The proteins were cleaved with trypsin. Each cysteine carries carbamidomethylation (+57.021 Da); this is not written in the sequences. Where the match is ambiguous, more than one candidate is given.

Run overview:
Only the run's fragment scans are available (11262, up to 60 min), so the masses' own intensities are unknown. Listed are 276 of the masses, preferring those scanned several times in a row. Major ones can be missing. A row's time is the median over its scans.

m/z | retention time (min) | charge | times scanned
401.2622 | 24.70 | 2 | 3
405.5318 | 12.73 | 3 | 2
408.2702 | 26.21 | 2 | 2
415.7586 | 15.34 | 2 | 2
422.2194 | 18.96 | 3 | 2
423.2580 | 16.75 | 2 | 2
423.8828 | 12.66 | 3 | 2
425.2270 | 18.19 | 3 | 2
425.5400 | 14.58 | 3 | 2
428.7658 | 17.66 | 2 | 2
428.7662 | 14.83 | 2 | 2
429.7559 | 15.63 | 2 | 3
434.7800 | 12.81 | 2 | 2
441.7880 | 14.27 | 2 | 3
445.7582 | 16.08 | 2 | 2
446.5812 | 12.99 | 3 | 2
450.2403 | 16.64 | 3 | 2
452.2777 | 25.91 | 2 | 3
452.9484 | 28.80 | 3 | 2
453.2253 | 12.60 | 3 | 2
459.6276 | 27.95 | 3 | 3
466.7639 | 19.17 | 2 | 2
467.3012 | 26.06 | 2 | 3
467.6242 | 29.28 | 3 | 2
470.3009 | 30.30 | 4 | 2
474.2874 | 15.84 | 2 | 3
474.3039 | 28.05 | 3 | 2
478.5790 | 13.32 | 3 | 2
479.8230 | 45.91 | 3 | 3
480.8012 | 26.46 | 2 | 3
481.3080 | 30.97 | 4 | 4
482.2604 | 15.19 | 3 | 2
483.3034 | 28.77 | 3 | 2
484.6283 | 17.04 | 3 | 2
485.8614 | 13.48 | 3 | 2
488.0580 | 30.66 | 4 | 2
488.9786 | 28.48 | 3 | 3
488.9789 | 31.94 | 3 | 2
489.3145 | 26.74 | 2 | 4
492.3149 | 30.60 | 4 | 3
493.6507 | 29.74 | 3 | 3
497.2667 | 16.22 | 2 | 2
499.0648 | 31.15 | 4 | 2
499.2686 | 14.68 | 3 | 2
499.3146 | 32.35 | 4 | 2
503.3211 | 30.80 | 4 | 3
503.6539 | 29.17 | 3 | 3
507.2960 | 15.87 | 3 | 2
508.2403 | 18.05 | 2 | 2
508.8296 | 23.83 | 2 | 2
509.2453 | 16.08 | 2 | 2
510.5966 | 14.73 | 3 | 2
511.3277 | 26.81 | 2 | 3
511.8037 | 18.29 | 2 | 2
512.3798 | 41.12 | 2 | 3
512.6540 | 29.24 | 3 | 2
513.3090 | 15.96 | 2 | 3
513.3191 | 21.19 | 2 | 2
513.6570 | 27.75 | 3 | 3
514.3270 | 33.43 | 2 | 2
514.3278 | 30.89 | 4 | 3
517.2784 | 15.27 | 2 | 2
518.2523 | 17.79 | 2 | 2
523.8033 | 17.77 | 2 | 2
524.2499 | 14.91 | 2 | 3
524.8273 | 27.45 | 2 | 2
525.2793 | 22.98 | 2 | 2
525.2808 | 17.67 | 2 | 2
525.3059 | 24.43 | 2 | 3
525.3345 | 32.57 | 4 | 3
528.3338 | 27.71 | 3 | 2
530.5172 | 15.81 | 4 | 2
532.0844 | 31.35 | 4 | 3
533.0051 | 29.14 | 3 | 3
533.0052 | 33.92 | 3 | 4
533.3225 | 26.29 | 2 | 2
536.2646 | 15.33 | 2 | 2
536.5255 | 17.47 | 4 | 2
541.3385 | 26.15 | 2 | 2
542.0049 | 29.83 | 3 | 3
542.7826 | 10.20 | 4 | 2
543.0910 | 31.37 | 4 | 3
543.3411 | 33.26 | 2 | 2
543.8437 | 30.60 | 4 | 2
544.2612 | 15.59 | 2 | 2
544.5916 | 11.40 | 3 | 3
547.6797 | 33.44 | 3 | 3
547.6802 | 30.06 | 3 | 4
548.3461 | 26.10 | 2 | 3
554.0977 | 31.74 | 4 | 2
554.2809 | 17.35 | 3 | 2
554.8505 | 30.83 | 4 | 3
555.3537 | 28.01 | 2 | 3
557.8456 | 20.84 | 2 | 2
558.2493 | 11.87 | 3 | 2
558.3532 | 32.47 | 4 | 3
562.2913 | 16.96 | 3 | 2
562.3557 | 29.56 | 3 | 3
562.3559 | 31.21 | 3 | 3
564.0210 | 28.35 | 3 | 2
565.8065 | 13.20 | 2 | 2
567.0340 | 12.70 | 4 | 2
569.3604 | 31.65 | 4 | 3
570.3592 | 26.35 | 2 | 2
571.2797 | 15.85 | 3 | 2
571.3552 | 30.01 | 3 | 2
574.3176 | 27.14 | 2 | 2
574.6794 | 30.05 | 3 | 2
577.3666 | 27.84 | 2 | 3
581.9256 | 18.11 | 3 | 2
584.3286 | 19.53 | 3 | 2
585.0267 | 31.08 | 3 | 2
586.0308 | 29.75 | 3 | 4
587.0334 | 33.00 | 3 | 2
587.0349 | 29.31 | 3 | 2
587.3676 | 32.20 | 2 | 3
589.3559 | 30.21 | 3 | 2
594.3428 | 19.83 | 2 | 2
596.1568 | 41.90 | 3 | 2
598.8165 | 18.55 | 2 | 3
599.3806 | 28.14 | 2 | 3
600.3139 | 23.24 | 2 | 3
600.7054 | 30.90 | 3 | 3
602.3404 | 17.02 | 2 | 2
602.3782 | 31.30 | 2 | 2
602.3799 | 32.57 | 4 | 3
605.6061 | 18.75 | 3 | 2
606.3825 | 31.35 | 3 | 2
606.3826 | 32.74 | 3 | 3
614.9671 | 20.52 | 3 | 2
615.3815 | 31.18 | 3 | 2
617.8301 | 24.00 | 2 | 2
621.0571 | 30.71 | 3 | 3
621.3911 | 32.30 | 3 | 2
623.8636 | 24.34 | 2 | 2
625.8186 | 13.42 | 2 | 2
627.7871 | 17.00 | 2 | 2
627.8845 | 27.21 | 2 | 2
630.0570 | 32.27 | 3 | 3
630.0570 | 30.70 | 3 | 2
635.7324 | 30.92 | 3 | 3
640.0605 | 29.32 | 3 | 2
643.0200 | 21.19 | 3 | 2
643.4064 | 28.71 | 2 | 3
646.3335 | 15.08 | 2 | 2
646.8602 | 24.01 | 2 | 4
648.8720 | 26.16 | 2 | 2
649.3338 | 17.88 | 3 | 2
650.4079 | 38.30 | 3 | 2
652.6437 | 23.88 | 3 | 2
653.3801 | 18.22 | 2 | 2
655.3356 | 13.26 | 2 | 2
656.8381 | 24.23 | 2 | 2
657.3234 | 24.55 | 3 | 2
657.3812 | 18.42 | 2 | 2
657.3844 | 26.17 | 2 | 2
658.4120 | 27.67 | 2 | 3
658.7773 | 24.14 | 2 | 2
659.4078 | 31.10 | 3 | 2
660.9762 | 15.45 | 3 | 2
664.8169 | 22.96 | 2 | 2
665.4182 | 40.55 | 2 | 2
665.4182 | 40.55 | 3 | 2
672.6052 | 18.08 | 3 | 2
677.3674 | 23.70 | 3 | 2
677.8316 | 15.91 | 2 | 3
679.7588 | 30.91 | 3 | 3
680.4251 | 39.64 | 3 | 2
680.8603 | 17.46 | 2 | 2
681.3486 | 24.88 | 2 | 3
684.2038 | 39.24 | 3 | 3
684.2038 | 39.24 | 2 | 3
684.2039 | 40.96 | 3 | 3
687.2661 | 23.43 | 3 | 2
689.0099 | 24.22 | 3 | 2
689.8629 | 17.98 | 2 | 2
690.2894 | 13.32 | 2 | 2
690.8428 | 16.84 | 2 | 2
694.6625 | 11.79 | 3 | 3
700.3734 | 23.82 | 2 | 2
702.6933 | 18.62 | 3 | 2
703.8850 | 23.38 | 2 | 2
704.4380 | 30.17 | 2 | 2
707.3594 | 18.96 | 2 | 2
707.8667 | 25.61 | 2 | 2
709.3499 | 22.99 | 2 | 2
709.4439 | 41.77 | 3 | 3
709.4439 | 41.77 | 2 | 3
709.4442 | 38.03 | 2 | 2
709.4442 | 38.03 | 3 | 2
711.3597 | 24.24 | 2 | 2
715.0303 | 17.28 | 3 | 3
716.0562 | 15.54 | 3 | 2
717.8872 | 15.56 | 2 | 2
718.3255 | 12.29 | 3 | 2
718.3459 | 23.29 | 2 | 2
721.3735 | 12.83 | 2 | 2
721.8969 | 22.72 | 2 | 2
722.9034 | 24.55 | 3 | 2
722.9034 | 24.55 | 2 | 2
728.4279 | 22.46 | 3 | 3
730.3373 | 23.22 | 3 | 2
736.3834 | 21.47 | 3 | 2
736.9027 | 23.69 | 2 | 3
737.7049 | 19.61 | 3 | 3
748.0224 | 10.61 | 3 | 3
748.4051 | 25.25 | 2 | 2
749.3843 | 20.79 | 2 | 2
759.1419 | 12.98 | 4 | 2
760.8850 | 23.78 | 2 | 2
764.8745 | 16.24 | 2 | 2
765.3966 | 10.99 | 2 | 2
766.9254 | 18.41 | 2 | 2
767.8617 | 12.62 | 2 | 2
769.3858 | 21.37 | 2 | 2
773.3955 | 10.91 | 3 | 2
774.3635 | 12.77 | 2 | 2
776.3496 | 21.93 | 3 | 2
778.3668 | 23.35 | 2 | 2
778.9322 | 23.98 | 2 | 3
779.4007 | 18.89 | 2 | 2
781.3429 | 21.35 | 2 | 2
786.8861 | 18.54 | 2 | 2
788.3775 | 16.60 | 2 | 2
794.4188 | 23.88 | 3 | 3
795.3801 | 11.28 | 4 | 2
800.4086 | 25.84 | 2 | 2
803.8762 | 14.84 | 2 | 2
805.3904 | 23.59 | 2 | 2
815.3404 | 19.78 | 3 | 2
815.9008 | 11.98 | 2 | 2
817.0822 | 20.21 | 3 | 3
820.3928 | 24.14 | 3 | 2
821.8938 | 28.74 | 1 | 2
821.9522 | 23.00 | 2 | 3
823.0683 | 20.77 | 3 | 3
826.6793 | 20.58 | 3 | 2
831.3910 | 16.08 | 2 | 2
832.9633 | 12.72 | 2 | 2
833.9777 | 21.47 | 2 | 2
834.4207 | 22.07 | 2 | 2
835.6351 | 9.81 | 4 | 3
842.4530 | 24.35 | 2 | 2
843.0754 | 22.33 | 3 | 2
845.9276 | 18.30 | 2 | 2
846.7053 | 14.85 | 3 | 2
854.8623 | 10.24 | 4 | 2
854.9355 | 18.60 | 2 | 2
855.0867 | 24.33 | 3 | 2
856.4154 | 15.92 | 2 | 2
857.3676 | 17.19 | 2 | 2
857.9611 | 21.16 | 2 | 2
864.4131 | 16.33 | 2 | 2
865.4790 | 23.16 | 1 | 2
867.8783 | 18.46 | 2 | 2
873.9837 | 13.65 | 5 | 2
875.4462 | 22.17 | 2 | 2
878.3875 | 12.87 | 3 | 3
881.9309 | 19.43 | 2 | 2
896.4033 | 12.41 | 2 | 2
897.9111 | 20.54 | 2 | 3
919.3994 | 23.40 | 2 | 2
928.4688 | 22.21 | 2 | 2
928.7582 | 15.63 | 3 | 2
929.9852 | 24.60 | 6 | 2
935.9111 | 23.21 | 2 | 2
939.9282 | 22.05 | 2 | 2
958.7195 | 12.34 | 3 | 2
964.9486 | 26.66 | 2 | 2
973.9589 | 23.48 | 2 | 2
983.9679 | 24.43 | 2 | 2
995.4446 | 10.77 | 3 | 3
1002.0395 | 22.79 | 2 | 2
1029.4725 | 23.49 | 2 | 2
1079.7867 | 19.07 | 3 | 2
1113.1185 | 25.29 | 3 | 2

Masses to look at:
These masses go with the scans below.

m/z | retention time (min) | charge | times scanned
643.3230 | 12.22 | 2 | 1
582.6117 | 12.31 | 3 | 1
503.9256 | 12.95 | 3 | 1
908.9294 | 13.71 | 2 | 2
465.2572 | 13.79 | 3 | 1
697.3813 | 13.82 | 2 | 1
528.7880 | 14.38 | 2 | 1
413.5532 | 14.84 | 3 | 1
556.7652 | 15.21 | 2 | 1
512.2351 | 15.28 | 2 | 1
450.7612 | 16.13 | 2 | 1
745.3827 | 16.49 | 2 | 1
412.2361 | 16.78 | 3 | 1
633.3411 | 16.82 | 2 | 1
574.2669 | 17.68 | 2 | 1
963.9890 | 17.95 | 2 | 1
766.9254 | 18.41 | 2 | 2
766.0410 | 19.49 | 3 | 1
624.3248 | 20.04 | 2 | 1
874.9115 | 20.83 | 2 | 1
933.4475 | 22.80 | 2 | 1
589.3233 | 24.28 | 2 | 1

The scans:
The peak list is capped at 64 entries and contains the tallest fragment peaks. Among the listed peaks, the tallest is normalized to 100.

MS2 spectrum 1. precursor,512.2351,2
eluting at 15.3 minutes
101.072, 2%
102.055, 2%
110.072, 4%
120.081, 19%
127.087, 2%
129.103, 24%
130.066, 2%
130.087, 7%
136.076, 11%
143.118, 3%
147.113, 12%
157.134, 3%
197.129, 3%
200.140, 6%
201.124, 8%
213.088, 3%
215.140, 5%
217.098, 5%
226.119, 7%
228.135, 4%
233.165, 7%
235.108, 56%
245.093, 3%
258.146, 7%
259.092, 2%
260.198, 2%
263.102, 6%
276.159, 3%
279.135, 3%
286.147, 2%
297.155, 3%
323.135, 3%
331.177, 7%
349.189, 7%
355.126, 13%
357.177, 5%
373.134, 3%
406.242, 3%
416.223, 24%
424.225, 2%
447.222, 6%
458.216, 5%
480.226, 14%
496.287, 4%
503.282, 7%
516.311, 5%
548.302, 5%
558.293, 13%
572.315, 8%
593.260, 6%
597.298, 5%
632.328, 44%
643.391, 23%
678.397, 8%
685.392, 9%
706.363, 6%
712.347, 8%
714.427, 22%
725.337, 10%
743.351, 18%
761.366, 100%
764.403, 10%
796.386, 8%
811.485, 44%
Rank 1: DFEENLEK
Estimated probability: 0.99
Peak labels: E immonium = 102.06; F immonium = 120.08; y1-H2O = 129.10; y1-NH3 = 130.09; y1 = 147.11; internal NL-CO = 200.14; internal NL = 228.14; a2 = 235.11; b2-H2O = 245.09; y2-H2O = 258.15; internal EE = 259.09; b2 = 263.10; y2 = 276.16; internal EEN-H2O = 355.13; internal ENL = 357.18; internal EEN = 373.13; y4 = 503.28; y5 = 632.33; y6-H2O = 743.35; y6 = 761.37

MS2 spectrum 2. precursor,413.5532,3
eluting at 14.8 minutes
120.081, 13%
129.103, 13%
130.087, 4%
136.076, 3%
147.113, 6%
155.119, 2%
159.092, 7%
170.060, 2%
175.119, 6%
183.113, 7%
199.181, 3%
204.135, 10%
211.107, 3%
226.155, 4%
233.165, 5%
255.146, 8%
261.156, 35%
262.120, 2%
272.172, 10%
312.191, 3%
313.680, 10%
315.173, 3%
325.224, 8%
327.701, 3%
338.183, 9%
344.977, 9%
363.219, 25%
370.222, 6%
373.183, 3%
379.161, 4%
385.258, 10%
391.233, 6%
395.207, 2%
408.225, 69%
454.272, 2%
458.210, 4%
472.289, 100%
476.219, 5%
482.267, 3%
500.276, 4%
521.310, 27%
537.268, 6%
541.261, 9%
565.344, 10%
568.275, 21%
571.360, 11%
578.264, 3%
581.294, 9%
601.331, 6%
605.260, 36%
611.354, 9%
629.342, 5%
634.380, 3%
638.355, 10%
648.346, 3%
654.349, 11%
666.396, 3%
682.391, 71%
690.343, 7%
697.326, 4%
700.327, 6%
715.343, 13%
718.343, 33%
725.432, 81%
Rank 1: M(+15.99)AKEELLFGGK
Estimated probability: 0.99
Peak labels: F immonium = 120.08; y1-H2O = 129.10; y1-NH3 = 130.09; y1 = 147.11; y2 = 204.14; y3 = 261.16; internal FGG = 262.12; y4 = 408.23; b4-H2O = 458.21; b4 = 476.22; internal KEEL = 500.28; y5 = 521.31; b5-CH4SO = 541.26; b5 = 605.26; b6-CH4SO = 654.35; b6 = 718.34

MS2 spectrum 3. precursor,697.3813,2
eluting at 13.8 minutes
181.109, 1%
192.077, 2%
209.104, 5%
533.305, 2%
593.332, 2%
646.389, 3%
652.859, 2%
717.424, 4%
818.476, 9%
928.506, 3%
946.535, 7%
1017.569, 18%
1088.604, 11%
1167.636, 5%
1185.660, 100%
Rank 1: AHPAAQTALSSALR
Estimated probability: 0.99
Peak labels: a2 = 181.11; b2 = 209.10; y5 = 533.31; y12^2+ = 593.33; y6 = 646.39; y13-H2O^2+ = 652.86; y7 = 717.42; y8 = 818.48; y9 = 946.54; y10 = 1017.57; y11 = 1088.60; y12-H2O = 1167.64; y12 = 1185.66

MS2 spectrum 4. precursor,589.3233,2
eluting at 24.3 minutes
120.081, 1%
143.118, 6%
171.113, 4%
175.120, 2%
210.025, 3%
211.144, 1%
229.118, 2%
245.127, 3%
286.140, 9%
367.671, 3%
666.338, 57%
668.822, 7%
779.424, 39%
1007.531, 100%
Rank 1: AVDLLCLAFR
Estimated probability: 0.99
Peak labels: F immonium = 120.08; a2 = 143.12; b2 = 171.11; y1 = 175.12; internal DL = 229.12; b3 = 286.14; y5 = 666.34; y6 = 779.42; y8 = 1007.53

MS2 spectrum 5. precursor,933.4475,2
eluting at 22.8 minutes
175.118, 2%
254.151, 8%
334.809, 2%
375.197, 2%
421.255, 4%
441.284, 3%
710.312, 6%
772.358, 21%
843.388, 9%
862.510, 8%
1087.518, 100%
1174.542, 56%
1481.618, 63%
Rank 1: ASLICFSPFAPQGDAER
Estimated probability: 0.90
Peak labels: y1 = 175.12; b3-H2O = 254.15; y3 = 375.20; y7 = 772.36; y8 = 843.39; y10 = 1087.52; y11 = 1174.54; y13 = 1481.62

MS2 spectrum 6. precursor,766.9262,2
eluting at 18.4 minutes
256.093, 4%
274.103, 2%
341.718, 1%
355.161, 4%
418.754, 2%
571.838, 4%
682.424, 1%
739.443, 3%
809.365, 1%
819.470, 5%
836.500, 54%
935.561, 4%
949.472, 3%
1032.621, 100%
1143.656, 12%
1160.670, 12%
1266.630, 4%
Rank 1: DASVQPVPGPPLTVR
Estimated probability: 0.99
Peak labels: b3-H2O = 256.09; b3 = 274.10; b4-H2O = 355.16; y8^2+ = 418.75; y11-H2O^2+ = 571.84; y6 = 682.42; y7 = 739.44; y8-NH3 = 819.47; y8 = 836.50; y9 = 935.56; y10 = 1032.62; y11-NH3 = 1143.66; y11 = 1160.67

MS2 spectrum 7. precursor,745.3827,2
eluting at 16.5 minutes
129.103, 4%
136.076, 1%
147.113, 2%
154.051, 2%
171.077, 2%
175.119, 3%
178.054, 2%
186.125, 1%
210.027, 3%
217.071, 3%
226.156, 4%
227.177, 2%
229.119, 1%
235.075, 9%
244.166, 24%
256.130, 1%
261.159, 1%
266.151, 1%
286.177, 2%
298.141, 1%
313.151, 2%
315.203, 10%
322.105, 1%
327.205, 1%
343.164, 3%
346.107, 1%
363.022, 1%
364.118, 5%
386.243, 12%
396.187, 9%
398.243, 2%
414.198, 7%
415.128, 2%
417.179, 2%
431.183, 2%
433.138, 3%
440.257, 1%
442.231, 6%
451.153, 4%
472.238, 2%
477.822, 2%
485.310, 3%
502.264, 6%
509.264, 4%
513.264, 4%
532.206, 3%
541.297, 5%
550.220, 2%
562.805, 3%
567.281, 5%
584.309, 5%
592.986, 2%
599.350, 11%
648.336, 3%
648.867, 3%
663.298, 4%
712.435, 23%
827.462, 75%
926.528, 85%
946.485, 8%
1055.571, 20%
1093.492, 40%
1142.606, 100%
Rank 1: ISM(+15.99)SEVDLNVAAPK
Estimated probability: 0.99
Peak labels: y1-H2O = 129.10; y1 = 147.11; y2-H2O = 226.16; internal EV = 229.12; internal SM(+15.99) = 235.08; y2 = 244.17; y3 = 315.20; internal SM(+15.99)S = 322.11; internal LNV = 327.21; internal DLN = 343.16; internal M(+15.99)SE-H2O = 346.11; internal M(+15.99)SE = 364.12; y4 = 386.24; internal LNVA = 398.24; b4-H2O = 417.18; internal VDLN = 442.23; internal SM(+15.99)SE = 451.15; y5 = 485.31; y11-H2O^2+ = 562.81; y6 = 599.35; b6 = 663.30; y7 = 712.44; y8 = 827.46; y9 = 926.53; y10 = 1055.57; y11 = 1142.61

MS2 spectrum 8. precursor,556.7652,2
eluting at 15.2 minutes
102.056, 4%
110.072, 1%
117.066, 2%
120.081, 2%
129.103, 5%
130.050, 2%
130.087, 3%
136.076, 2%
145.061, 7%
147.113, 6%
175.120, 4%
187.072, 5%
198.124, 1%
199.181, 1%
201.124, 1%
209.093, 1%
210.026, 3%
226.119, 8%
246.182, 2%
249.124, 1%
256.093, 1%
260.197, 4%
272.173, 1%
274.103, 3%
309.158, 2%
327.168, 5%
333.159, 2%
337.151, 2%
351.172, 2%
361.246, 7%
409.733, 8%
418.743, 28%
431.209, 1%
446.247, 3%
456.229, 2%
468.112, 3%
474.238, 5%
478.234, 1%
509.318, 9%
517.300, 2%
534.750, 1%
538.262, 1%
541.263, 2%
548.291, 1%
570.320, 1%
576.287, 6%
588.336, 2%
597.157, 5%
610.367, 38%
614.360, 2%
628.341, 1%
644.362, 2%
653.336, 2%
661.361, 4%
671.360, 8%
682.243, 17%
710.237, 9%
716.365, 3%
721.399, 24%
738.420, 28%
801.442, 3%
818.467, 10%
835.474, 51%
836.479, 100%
Rank 1: no reliable match

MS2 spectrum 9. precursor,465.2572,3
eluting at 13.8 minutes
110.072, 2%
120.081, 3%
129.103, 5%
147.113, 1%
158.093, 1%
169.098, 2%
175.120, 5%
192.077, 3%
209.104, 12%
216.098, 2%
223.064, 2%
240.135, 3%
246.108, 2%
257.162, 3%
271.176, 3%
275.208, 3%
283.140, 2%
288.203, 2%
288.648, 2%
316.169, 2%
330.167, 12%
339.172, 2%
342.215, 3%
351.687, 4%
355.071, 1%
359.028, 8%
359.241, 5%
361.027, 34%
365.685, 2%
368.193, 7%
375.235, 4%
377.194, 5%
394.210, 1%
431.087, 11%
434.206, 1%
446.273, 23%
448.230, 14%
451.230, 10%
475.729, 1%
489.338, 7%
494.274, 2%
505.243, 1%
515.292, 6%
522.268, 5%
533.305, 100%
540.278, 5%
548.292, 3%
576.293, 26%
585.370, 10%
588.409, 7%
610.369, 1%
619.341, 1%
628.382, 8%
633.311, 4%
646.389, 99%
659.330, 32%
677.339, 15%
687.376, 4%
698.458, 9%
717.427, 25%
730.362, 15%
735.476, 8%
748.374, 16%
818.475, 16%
The same neutral mass as scan 3, at another charge and at about the same time. Shared peaks include scan 3's b2, y5, y6, y7 and y8.
Rank 1: AHPAAQTALSSALR
Estimated probability: 0.99
Peak labels: H immonium = 110.07; y1-NH3 = 158.09; internal PA = 169.10; y1 = 175.12; b2 = 209.10; internal PAA = 240.14; internal SSA = 246.11; y2-NH3 = 271.18; y2 = 288.20; b6^2+ = 288.65; b7-H2O^2+ = 330.17; b7^2+ = 339.17; y3-NH3 = 342.22; y3 = 359.24; b8-H2O^2+ = 365.69; internal PAAQ = 368.19; b4 = 377.19; y4 = 446.27; b5 = 448.23; y5-H2O = 515.29; y5 = 533.31; internal PAAQTA = 540.28; a6 = 548.29; b6 = 576.29; y6-H2O = 628.38; y6 = 646.39; b7-H2O = 659.33; b7 = 677.34; y7 = 717.43; b8-H2O = 730.36; b8 = 748.37; y8 = 818.48

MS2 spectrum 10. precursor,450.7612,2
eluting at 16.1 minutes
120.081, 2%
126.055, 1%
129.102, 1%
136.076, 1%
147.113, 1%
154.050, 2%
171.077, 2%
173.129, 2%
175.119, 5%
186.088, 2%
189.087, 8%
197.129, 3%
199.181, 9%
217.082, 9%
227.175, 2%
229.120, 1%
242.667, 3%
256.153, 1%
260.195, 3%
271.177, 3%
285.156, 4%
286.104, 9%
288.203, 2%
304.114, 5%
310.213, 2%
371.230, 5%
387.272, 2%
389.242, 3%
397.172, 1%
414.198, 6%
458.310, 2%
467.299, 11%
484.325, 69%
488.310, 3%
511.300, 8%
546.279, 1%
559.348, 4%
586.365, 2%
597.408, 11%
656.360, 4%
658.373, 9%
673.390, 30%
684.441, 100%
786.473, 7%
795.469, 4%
Rank 1: SESLPVLR
Estimated probability: 0.99
Peak labels: y1 = 175.12; a2 = 189.09; internal PV = 197.13; b2 = 217.08; y4^2+ = 242.67; y2-NH3 = 271.18; b3-H2O = 286.10; y2 = 288.20; b3 = 304.11; internal LPV = 310.21; y3 = 387.27; y4-NH3 = 467.30; y4 = 484.33; y5 = 597.41; y6 = 684.44; y7-H2O = 795.47

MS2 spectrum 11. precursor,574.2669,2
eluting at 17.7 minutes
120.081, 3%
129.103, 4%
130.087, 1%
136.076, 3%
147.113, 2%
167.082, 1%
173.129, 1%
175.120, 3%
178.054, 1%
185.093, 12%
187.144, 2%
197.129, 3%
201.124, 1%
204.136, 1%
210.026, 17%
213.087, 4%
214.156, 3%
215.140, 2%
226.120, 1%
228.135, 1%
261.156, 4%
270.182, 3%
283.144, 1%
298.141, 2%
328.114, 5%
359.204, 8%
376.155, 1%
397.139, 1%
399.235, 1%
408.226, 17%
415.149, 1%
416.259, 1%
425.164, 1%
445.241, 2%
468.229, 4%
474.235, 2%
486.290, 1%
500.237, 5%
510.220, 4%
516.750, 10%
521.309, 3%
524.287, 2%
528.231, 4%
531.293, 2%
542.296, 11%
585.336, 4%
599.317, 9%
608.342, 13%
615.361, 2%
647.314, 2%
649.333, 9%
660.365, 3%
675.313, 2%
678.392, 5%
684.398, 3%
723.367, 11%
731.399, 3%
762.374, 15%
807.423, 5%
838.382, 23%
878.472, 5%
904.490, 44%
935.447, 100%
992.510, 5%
Rank 1: DPPDDSLFGGK
Estimated probability: 0.99
Peak labels: F immonium = 120.08; y1-H2O = 129.10; y1-NH3 = 130.09; y1 = 147.11; internal SL-CO = 173.13; a2 = 185.09; internal SL = 201.12; y2 = 204.14; b2 = 213.09; y3 = 261.16; internal PDD = 328.11; y4 = 408.23; internal PDDS = 415.15; b4 = 425.16; y9^2+ = 468.23; y10^2+ = 516.75; y5 = 521.31; internal PDDSL = 528.23; y6 = 608.34; y7 = 723.37; y9 = 935.45
Probably mixed in: GVLLYGPPGSGK, charge 2, m/z 572.82; its peaks: b3 = 270.18; y5 = 445.24; y6 = 542.30; y7 = 599.32

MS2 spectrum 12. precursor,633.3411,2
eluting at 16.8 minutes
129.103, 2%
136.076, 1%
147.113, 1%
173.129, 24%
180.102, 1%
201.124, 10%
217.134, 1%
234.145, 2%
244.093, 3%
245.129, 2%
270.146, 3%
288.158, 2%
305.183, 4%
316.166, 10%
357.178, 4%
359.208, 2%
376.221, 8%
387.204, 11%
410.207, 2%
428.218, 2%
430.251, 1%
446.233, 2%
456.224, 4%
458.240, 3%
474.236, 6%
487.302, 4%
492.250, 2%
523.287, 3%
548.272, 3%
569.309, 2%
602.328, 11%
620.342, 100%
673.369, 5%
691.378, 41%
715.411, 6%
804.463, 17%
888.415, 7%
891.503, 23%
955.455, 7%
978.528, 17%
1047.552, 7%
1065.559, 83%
Rank 1: TVSSSLAPFAASK
Estimated probability: 0.99
Peak labels: y1-H2O = 129.10; y1 = 147.11; a2 = 173.13; b2 = 201.12; internal PF-CO = 217.13; y2 = 234.15; internal PF = 245.13; b3-H2O = 270.15; b3 = 288.16; y3 = 305.18; internal APF = 316.17; b4-H2O = 357.18; y4 = 376.22; internal APFA = 387.20; internal PFAAS = 474.24; y5 = 523.29; y6-H2O = 602.33; y6 = 620.34; y7-H2O = 673.37; y7 = 691.38; y8 = 804.46; y9 = 891.50; y10 = 978.53; y11-H2O = 1047.55; y11 = 1065.56

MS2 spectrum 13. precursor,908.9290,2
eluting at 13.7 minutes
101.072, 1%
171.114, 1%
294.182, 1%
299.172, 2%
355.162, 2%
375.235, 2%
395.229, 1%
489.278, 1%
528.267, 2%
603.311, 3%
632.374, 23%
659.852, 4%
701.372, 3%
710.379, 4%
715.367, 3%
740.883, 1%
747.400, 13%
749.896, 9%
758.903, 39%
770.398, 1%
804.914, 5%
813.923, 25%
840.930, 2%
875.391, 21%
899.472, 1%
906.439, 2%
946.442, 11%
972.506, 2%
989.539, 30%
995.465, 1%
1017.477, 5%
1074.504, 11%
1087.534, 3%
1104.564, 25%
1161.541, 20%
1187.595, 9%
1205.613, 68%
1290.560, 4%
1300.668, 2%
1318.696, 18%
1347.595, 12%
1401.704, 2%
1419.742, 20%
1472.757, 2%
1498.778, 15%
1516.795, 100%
Rank 1: STLPAGESGAAPCEGVGTR
Estimated probability: 0.90
Peak labels: y5 = 489.28; y8 = 875.39; y9 = 946.44; y10 = 1017.48; y11 = 1074.50; y12 = 1161.54; y13 = 1290.56; y14 = 1347.60

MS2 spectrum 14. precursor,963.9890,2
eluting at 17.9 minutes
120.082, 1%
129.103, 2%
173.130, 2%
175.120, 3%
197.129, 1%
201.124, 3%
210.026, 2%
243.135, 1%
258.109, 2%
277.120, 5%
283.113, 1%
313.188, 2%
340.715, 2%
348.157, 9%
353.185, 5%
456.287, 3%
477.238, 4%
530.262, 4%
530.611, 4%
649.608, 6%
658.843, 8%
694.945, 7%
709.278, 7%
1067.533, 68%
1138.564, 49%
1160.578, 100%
Rank 1: TVFEALQAPACHENLVK
Estimated probability: 0.85
Other possibilities: something else (0.15)
Peak labels: F immonium = 120.08; y1-H2O = 129.10; a2 = 173.13; b2 = 201.12; internal FE = 277.12; internal ALQ = 313.19; internal FEA = 348.16; y4-NH3 = 456.29; b4 = 477.24; b5-H2O = 530.26; y9 = 1067.53; y10 = 1138.56

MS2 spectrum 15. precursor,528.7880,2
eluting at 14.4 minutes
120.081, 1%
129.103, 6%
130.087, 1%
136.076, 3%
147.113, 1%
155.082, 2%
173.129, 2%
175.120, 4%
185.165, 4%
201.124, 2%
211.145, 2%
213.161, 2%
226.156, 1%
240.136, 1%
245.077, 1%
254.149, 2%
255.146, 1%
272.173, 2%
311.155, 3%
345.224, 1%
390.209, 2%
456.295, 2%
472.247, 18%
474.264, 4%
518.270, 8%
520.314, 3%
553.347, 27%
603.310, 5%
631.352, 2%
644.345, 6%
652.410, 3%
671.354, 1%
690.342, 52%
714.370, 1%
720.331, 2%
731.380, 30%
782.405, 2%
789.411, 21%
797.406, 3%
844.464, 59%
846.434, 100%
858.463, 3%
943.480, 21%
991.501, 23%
Rank 1: LPGVSEEAVR
Estimated probability: 0.99
Peak labels: internal PG = 155.08; y1 = 175.12; b2 = 211.15; internal PGV = 254.15; y3 = 345.22; y9^2+ = 472.25; y4 = 474.26; y5 = 603.31; y6 = 690.34; y7 = 789.41; y8 = 846.43; y9 = 943.48

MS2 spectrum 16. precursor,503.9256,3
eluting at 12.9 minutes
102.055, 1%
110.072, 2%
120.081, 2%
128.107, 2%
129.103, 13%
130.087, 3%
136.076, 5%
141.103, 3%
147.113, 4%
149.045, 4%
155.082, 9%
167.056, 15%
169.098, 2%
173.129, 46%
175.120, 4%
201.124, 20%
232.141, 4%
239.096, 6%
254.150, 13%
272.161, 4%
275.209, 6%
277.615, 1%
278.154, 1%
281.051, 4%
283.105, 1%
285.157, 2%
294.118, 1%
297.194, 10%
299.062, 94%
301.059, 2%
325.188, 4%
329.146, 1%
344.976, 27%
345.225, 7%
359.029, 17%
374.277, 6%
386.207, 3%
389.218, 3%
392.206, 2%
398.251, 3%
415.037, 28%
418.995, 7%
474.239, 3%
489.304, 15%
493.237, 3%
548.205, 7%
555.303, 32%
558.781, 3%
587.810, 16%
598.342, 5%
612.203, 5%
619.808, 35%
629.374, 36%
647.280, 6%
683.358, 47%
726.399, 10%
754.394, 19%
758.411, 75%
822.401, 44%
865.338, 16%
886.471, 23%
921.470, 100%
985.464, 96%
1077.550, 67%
Rank 1: SIAPGVYGM(+15.99)EDVKK
Estimated probability: 0.99
Peak labels: E immonium = 102.06; y1-H2O = 129.10; y1-NH3 = 130.09; Y immonium = 136.08; y1 = 147.11; a2 = 173.13; b2 = 201.12; b3-H2O = 254.15; b3 = 272.16; y2 = 275.21; internal APGV = 325.19; y3 = 374.28; internal PGVYG = 474.24; y4 = 489.30; y8^2+ = 493.24; y11-CH4SO^2+ = 587.81; y11^2+ = 619.81; y7 = 822.40; y8-CH4SO = 921.47; y8 = 985.46
Probably mixed in: RGVGGAGAGAEGNLIGR, charge 3, m/z 504.61; its peaks: y1 = 175.12; y2 = 232.14; y3 = 345.23; b7 = 555.30; y6 = 629.37; b9 = 683.36; b10 = 754.39; y9 = 886.47

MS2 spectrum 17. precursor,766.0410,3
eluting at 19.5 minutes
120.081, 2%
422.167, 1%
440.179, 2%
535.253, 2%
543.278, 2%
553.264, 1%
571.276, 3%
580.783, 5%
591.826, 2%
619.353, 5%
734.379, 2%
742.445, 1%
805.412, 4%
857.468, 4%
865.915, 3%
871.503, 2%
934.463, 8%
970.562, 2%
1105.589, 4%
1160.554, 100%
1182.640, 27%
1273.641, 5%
Rank 1: LGFFTPDGSTLPEEADNTKTR
Estimated probability: 0.90
Peak labels: F immonium = 120.08; internal PDGSTL = 571.28; y10^2+ = 580.78; y5 = 619.35; y6 = 734.38; y7 = 805.41; y16^2+ = 865.92; y8 = 934.46; y10 = 1160.55; y11 = 1273.64

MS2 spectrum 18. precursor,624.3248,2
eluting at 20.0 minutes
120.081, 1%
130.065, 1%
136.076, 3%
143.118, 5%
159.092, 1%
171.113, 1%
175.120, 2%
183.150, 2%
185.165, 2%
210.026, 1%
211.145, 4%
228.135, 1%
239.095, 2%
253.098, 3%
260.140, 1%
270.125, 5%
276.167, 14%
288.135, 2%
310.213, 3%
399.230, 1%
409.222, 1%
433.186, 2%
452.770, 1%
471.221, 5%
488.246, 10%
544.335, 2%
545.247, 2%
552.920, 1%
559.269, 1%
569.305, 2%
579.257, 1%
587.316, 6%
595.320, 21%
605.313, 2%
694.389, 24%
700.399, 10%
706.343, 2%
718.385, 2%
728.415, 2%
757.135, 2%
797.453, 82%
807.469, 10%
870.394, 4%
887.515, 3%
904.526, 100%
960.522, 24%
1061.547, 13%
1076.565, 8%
Rank 1: WTYPLVPDTR
Estimated probability: 0.99
Peak labels: Y immonium = 136.08; W immonium = 159.09; y1 = 175.12; internal PL-CO = 183.15; internal PL = 211.15; a2 = 260.14; b2-H2O = 270.13; y2 = 276.17; b2 = 288.14; internal PLV = 310.21; y7^2+ = 399.23; b3-H2O = 433.19; y4-NH3 = 471.22; y4 = 488.25; y5-H2O = 569.31; y5 = 587.32; y6 = 700.40; y7 = 797.45; y8 = 960.52
Probably mixed in: GIGDPLVSVYAR, charge 2, m/z 623.84; its peaks: b2 = 171.11; b3 = 228.14; y3 = 409.22; y5 = 595.32; y6 = 694.39; y7 = 807.47; y8 = 904.53

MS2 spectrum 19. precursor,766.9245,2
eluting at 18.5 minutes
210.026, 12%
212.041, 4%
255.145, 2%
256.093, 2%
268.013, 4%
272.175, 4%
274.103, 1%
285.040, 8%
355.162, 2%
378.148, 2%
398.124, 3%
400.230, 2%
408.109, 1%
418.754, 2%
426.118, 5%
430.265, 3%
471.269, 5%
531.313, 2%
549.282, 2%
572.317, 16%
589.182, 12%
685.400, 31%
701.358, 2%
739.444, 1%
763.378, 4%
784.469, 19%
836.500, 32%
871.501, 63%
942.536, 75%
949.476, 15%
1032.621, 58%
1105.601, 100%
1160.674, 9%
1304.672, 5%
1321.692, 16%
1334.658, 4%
The same precursor as scan 6 and at about the same time. The peaks in common include scan 6's b3, y7, y8, y8^2+, y10 and y11.
Rank 1: DASVQPVPGPPLTVR
Estimated probability: 0.90
Peak labels: b3-H2O = 256.09; b3 = 274.10; b4-H2O = 355.16; y8^2+ = 418.75; y7 = 739.44; y8 = 836.50; y10 = 1032.62; y11 = 1160.67

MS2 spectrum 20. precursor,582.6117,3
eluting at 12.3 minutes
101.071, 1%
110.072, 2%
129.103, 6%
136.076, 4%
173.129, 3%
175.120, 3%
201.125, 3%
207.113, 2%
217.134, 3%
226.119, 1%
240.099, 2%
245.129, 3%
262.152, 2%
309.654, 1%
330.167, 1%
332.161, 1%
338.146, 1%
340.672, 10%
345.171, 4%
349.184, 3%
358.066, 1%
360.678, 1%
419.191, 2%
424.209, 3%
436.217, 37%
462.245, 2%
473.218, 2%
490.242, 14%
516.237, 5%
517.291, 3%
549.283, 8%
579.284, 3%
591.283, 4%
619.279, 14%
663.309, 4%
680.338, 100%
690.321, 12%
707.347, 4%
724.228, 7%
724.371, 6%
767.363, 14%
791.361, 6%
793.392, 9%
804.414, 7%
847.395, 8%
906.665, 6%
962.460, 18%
Rank 1: QQLHEATGNSPFSSSR
Estimated probability: 0.90
Peak labels: a1 = 101.07; H immonium = 110.07; y1 = 175.12; internal PF-CO = 217.13; b2-NH3 = 240.10; internal PF = 245.13; y2 = 262.15; b5-H2O^2+ = 309.65; y3-NH3 = 332.16; internal HEA = 338.15; y6^2+ = 340.67; b6-H2O^2+ = 345.17; y3 = 349.18; y4-NH3 = 419.19; b8-H2O^2+ = 424.21; y4 = 436.22; b5-NH3 = 619.28; y6-NH3 = 663.31; y6 = 680.34; b6-NH3 = 690.32; b6 = 707.35; y7 = 767.36

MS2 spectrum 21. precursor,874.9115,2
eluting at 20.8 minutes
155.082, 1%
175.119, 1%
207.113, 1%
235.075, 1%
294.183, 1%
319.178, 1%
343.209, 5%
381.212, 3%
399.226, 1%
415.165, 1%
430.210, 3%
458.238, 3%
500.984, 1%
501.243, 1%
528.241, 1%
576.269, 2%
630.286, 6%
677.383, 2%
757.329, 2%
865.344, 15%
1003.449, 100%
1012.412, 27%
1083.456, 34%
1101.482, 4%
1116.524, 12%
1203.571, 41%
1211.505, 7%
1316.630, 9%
Rank 1: M(+15.99)SPTLSLPFEGDDAPR
Estimated probability: 0.99
Peak labels: y1 = 175.12; b2 = 235.08; y3 = 343.21; internal SPTL = 399.23; b4-H2O = 415.17; y4 = 458.24; y6 = 630.29; y9 = 1003.45; y10 = 1116.52; y11 = 1203.57

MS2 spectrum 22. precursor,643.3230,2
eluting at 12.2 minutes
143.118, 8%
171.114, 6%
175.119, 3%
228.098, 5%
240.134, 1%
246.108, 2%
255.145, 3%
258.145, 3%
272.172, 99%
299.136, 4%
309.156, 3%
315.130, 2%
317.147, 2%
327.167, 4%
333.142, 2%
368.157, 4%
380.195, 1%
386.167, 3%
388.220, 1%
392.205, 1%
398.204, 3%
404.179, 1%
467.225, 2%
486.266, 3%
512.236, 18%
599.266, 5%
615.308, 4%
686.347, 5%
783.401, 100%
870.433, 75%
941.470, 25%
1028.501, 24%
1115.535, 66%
Rank 1: AVSSASPAEVDPR
Estimated probability: 0.99
Peak labels: a2 = 143.12; b2 = 171.11; y1 = 175.12; internal SSA-H2O = 228.10; b3-H2O = 240.13; internal SSA = 246.11; y2-NH3 = 255.15; b3 = 258.15; y2 = 272.17; b4-H2O = 327.17; internal SSAS = 333.14; y7^2+ = 392.21; b5-H2O = 398.20; y4 = 486.27; internal PAEVD = 512.24; y5 = 615.31; y6 = 686.35; y7 = 783.40; y8 = 870.43; y9 = 941.47; y10 = 1028.50; y11 = 1115.54

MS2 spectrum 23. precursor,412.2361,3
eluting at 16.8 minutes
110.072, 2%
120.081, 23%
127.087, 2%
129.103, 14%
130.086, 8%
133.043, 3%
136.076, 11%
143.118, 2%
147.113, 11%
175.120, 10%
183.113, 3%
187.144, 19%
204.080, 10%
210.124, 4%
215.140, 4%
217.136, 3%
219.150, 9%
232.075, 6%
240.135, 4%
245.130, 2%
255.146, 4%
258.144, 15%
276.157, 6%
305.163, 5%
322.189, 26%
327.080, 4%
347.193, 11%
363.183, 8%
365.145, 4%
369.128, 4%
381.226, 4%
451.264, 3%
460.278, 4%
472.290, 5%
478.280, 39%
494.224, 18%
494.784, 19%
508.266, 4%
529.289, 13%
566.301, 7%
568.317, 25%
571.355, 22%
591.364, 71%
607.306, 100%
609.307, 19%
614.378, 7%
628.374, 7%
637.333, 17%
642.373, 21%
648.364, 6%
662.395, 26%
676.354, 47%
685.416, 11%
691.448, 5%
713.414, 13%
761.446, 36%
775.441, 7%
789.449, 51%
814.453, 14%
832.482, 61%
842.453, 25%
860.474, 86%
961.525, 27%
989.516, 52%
Rank 1: VFGRFPALAEK
Estimated probability: 0.90
Peak labels: F immonium = 120.08; y1-H2O = 129.10; y1-NH3 = 130.09; y1 = 147.11; a2 = 219.15; y2-H2O = 258.14; y2 = 276.16; y3 = 347.19; y4 = 460.28; y9^2+ = 494.78; y10^2+ = 568.32; y6 = 628.37; y7 = 775.44

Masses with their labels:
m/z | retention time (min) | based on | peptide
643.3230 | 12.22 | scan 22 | AVSSASPAEVDPR
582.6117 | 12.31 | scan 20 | QQLHEATGNSPFSSSR
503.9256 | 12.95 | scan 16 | SIAPGVYGM(+15.99)EDVKK
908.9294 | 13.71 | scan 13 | STLPAGESGAAPCEGVGTR
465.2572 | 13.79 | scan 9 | AHPAAQTALSSALR
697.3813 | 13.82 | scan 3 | AHPAAQTALSSALR
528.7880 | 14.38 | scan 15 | LPGVSEEAVR
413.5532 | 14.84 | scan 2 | M(+15.99)AKEELLFGGK
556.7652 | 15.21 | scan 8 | unknown
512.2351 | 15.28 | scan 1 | DFEENLEK
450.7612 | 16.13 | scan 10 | SESLPVLR
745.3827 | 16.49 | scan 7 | ISM(+15.99)SEVDLNVAAPK
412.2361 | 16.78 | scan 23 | VFGRFPALAEK
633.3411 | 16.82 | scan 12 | TVSSSLAPFAASK
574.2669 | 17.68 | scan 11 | DPPDDSLFGGK
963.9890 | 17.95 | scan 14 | TVFEALQAPACHENLVK
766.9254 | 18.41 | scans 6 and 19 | DASVQPVPGPPLTVR
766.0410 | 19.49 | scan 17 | LGFFTPDGSTLPEEADNTKTR
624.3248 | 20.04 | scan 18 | WTYPLVPDTR
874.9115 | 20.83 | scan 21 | M(+15.99)SPTLSLPFEGDDAPR
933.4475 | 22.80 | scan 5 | ASLICFSPFAPQGDAER
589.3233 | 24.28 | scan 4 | AVDLLCLAFR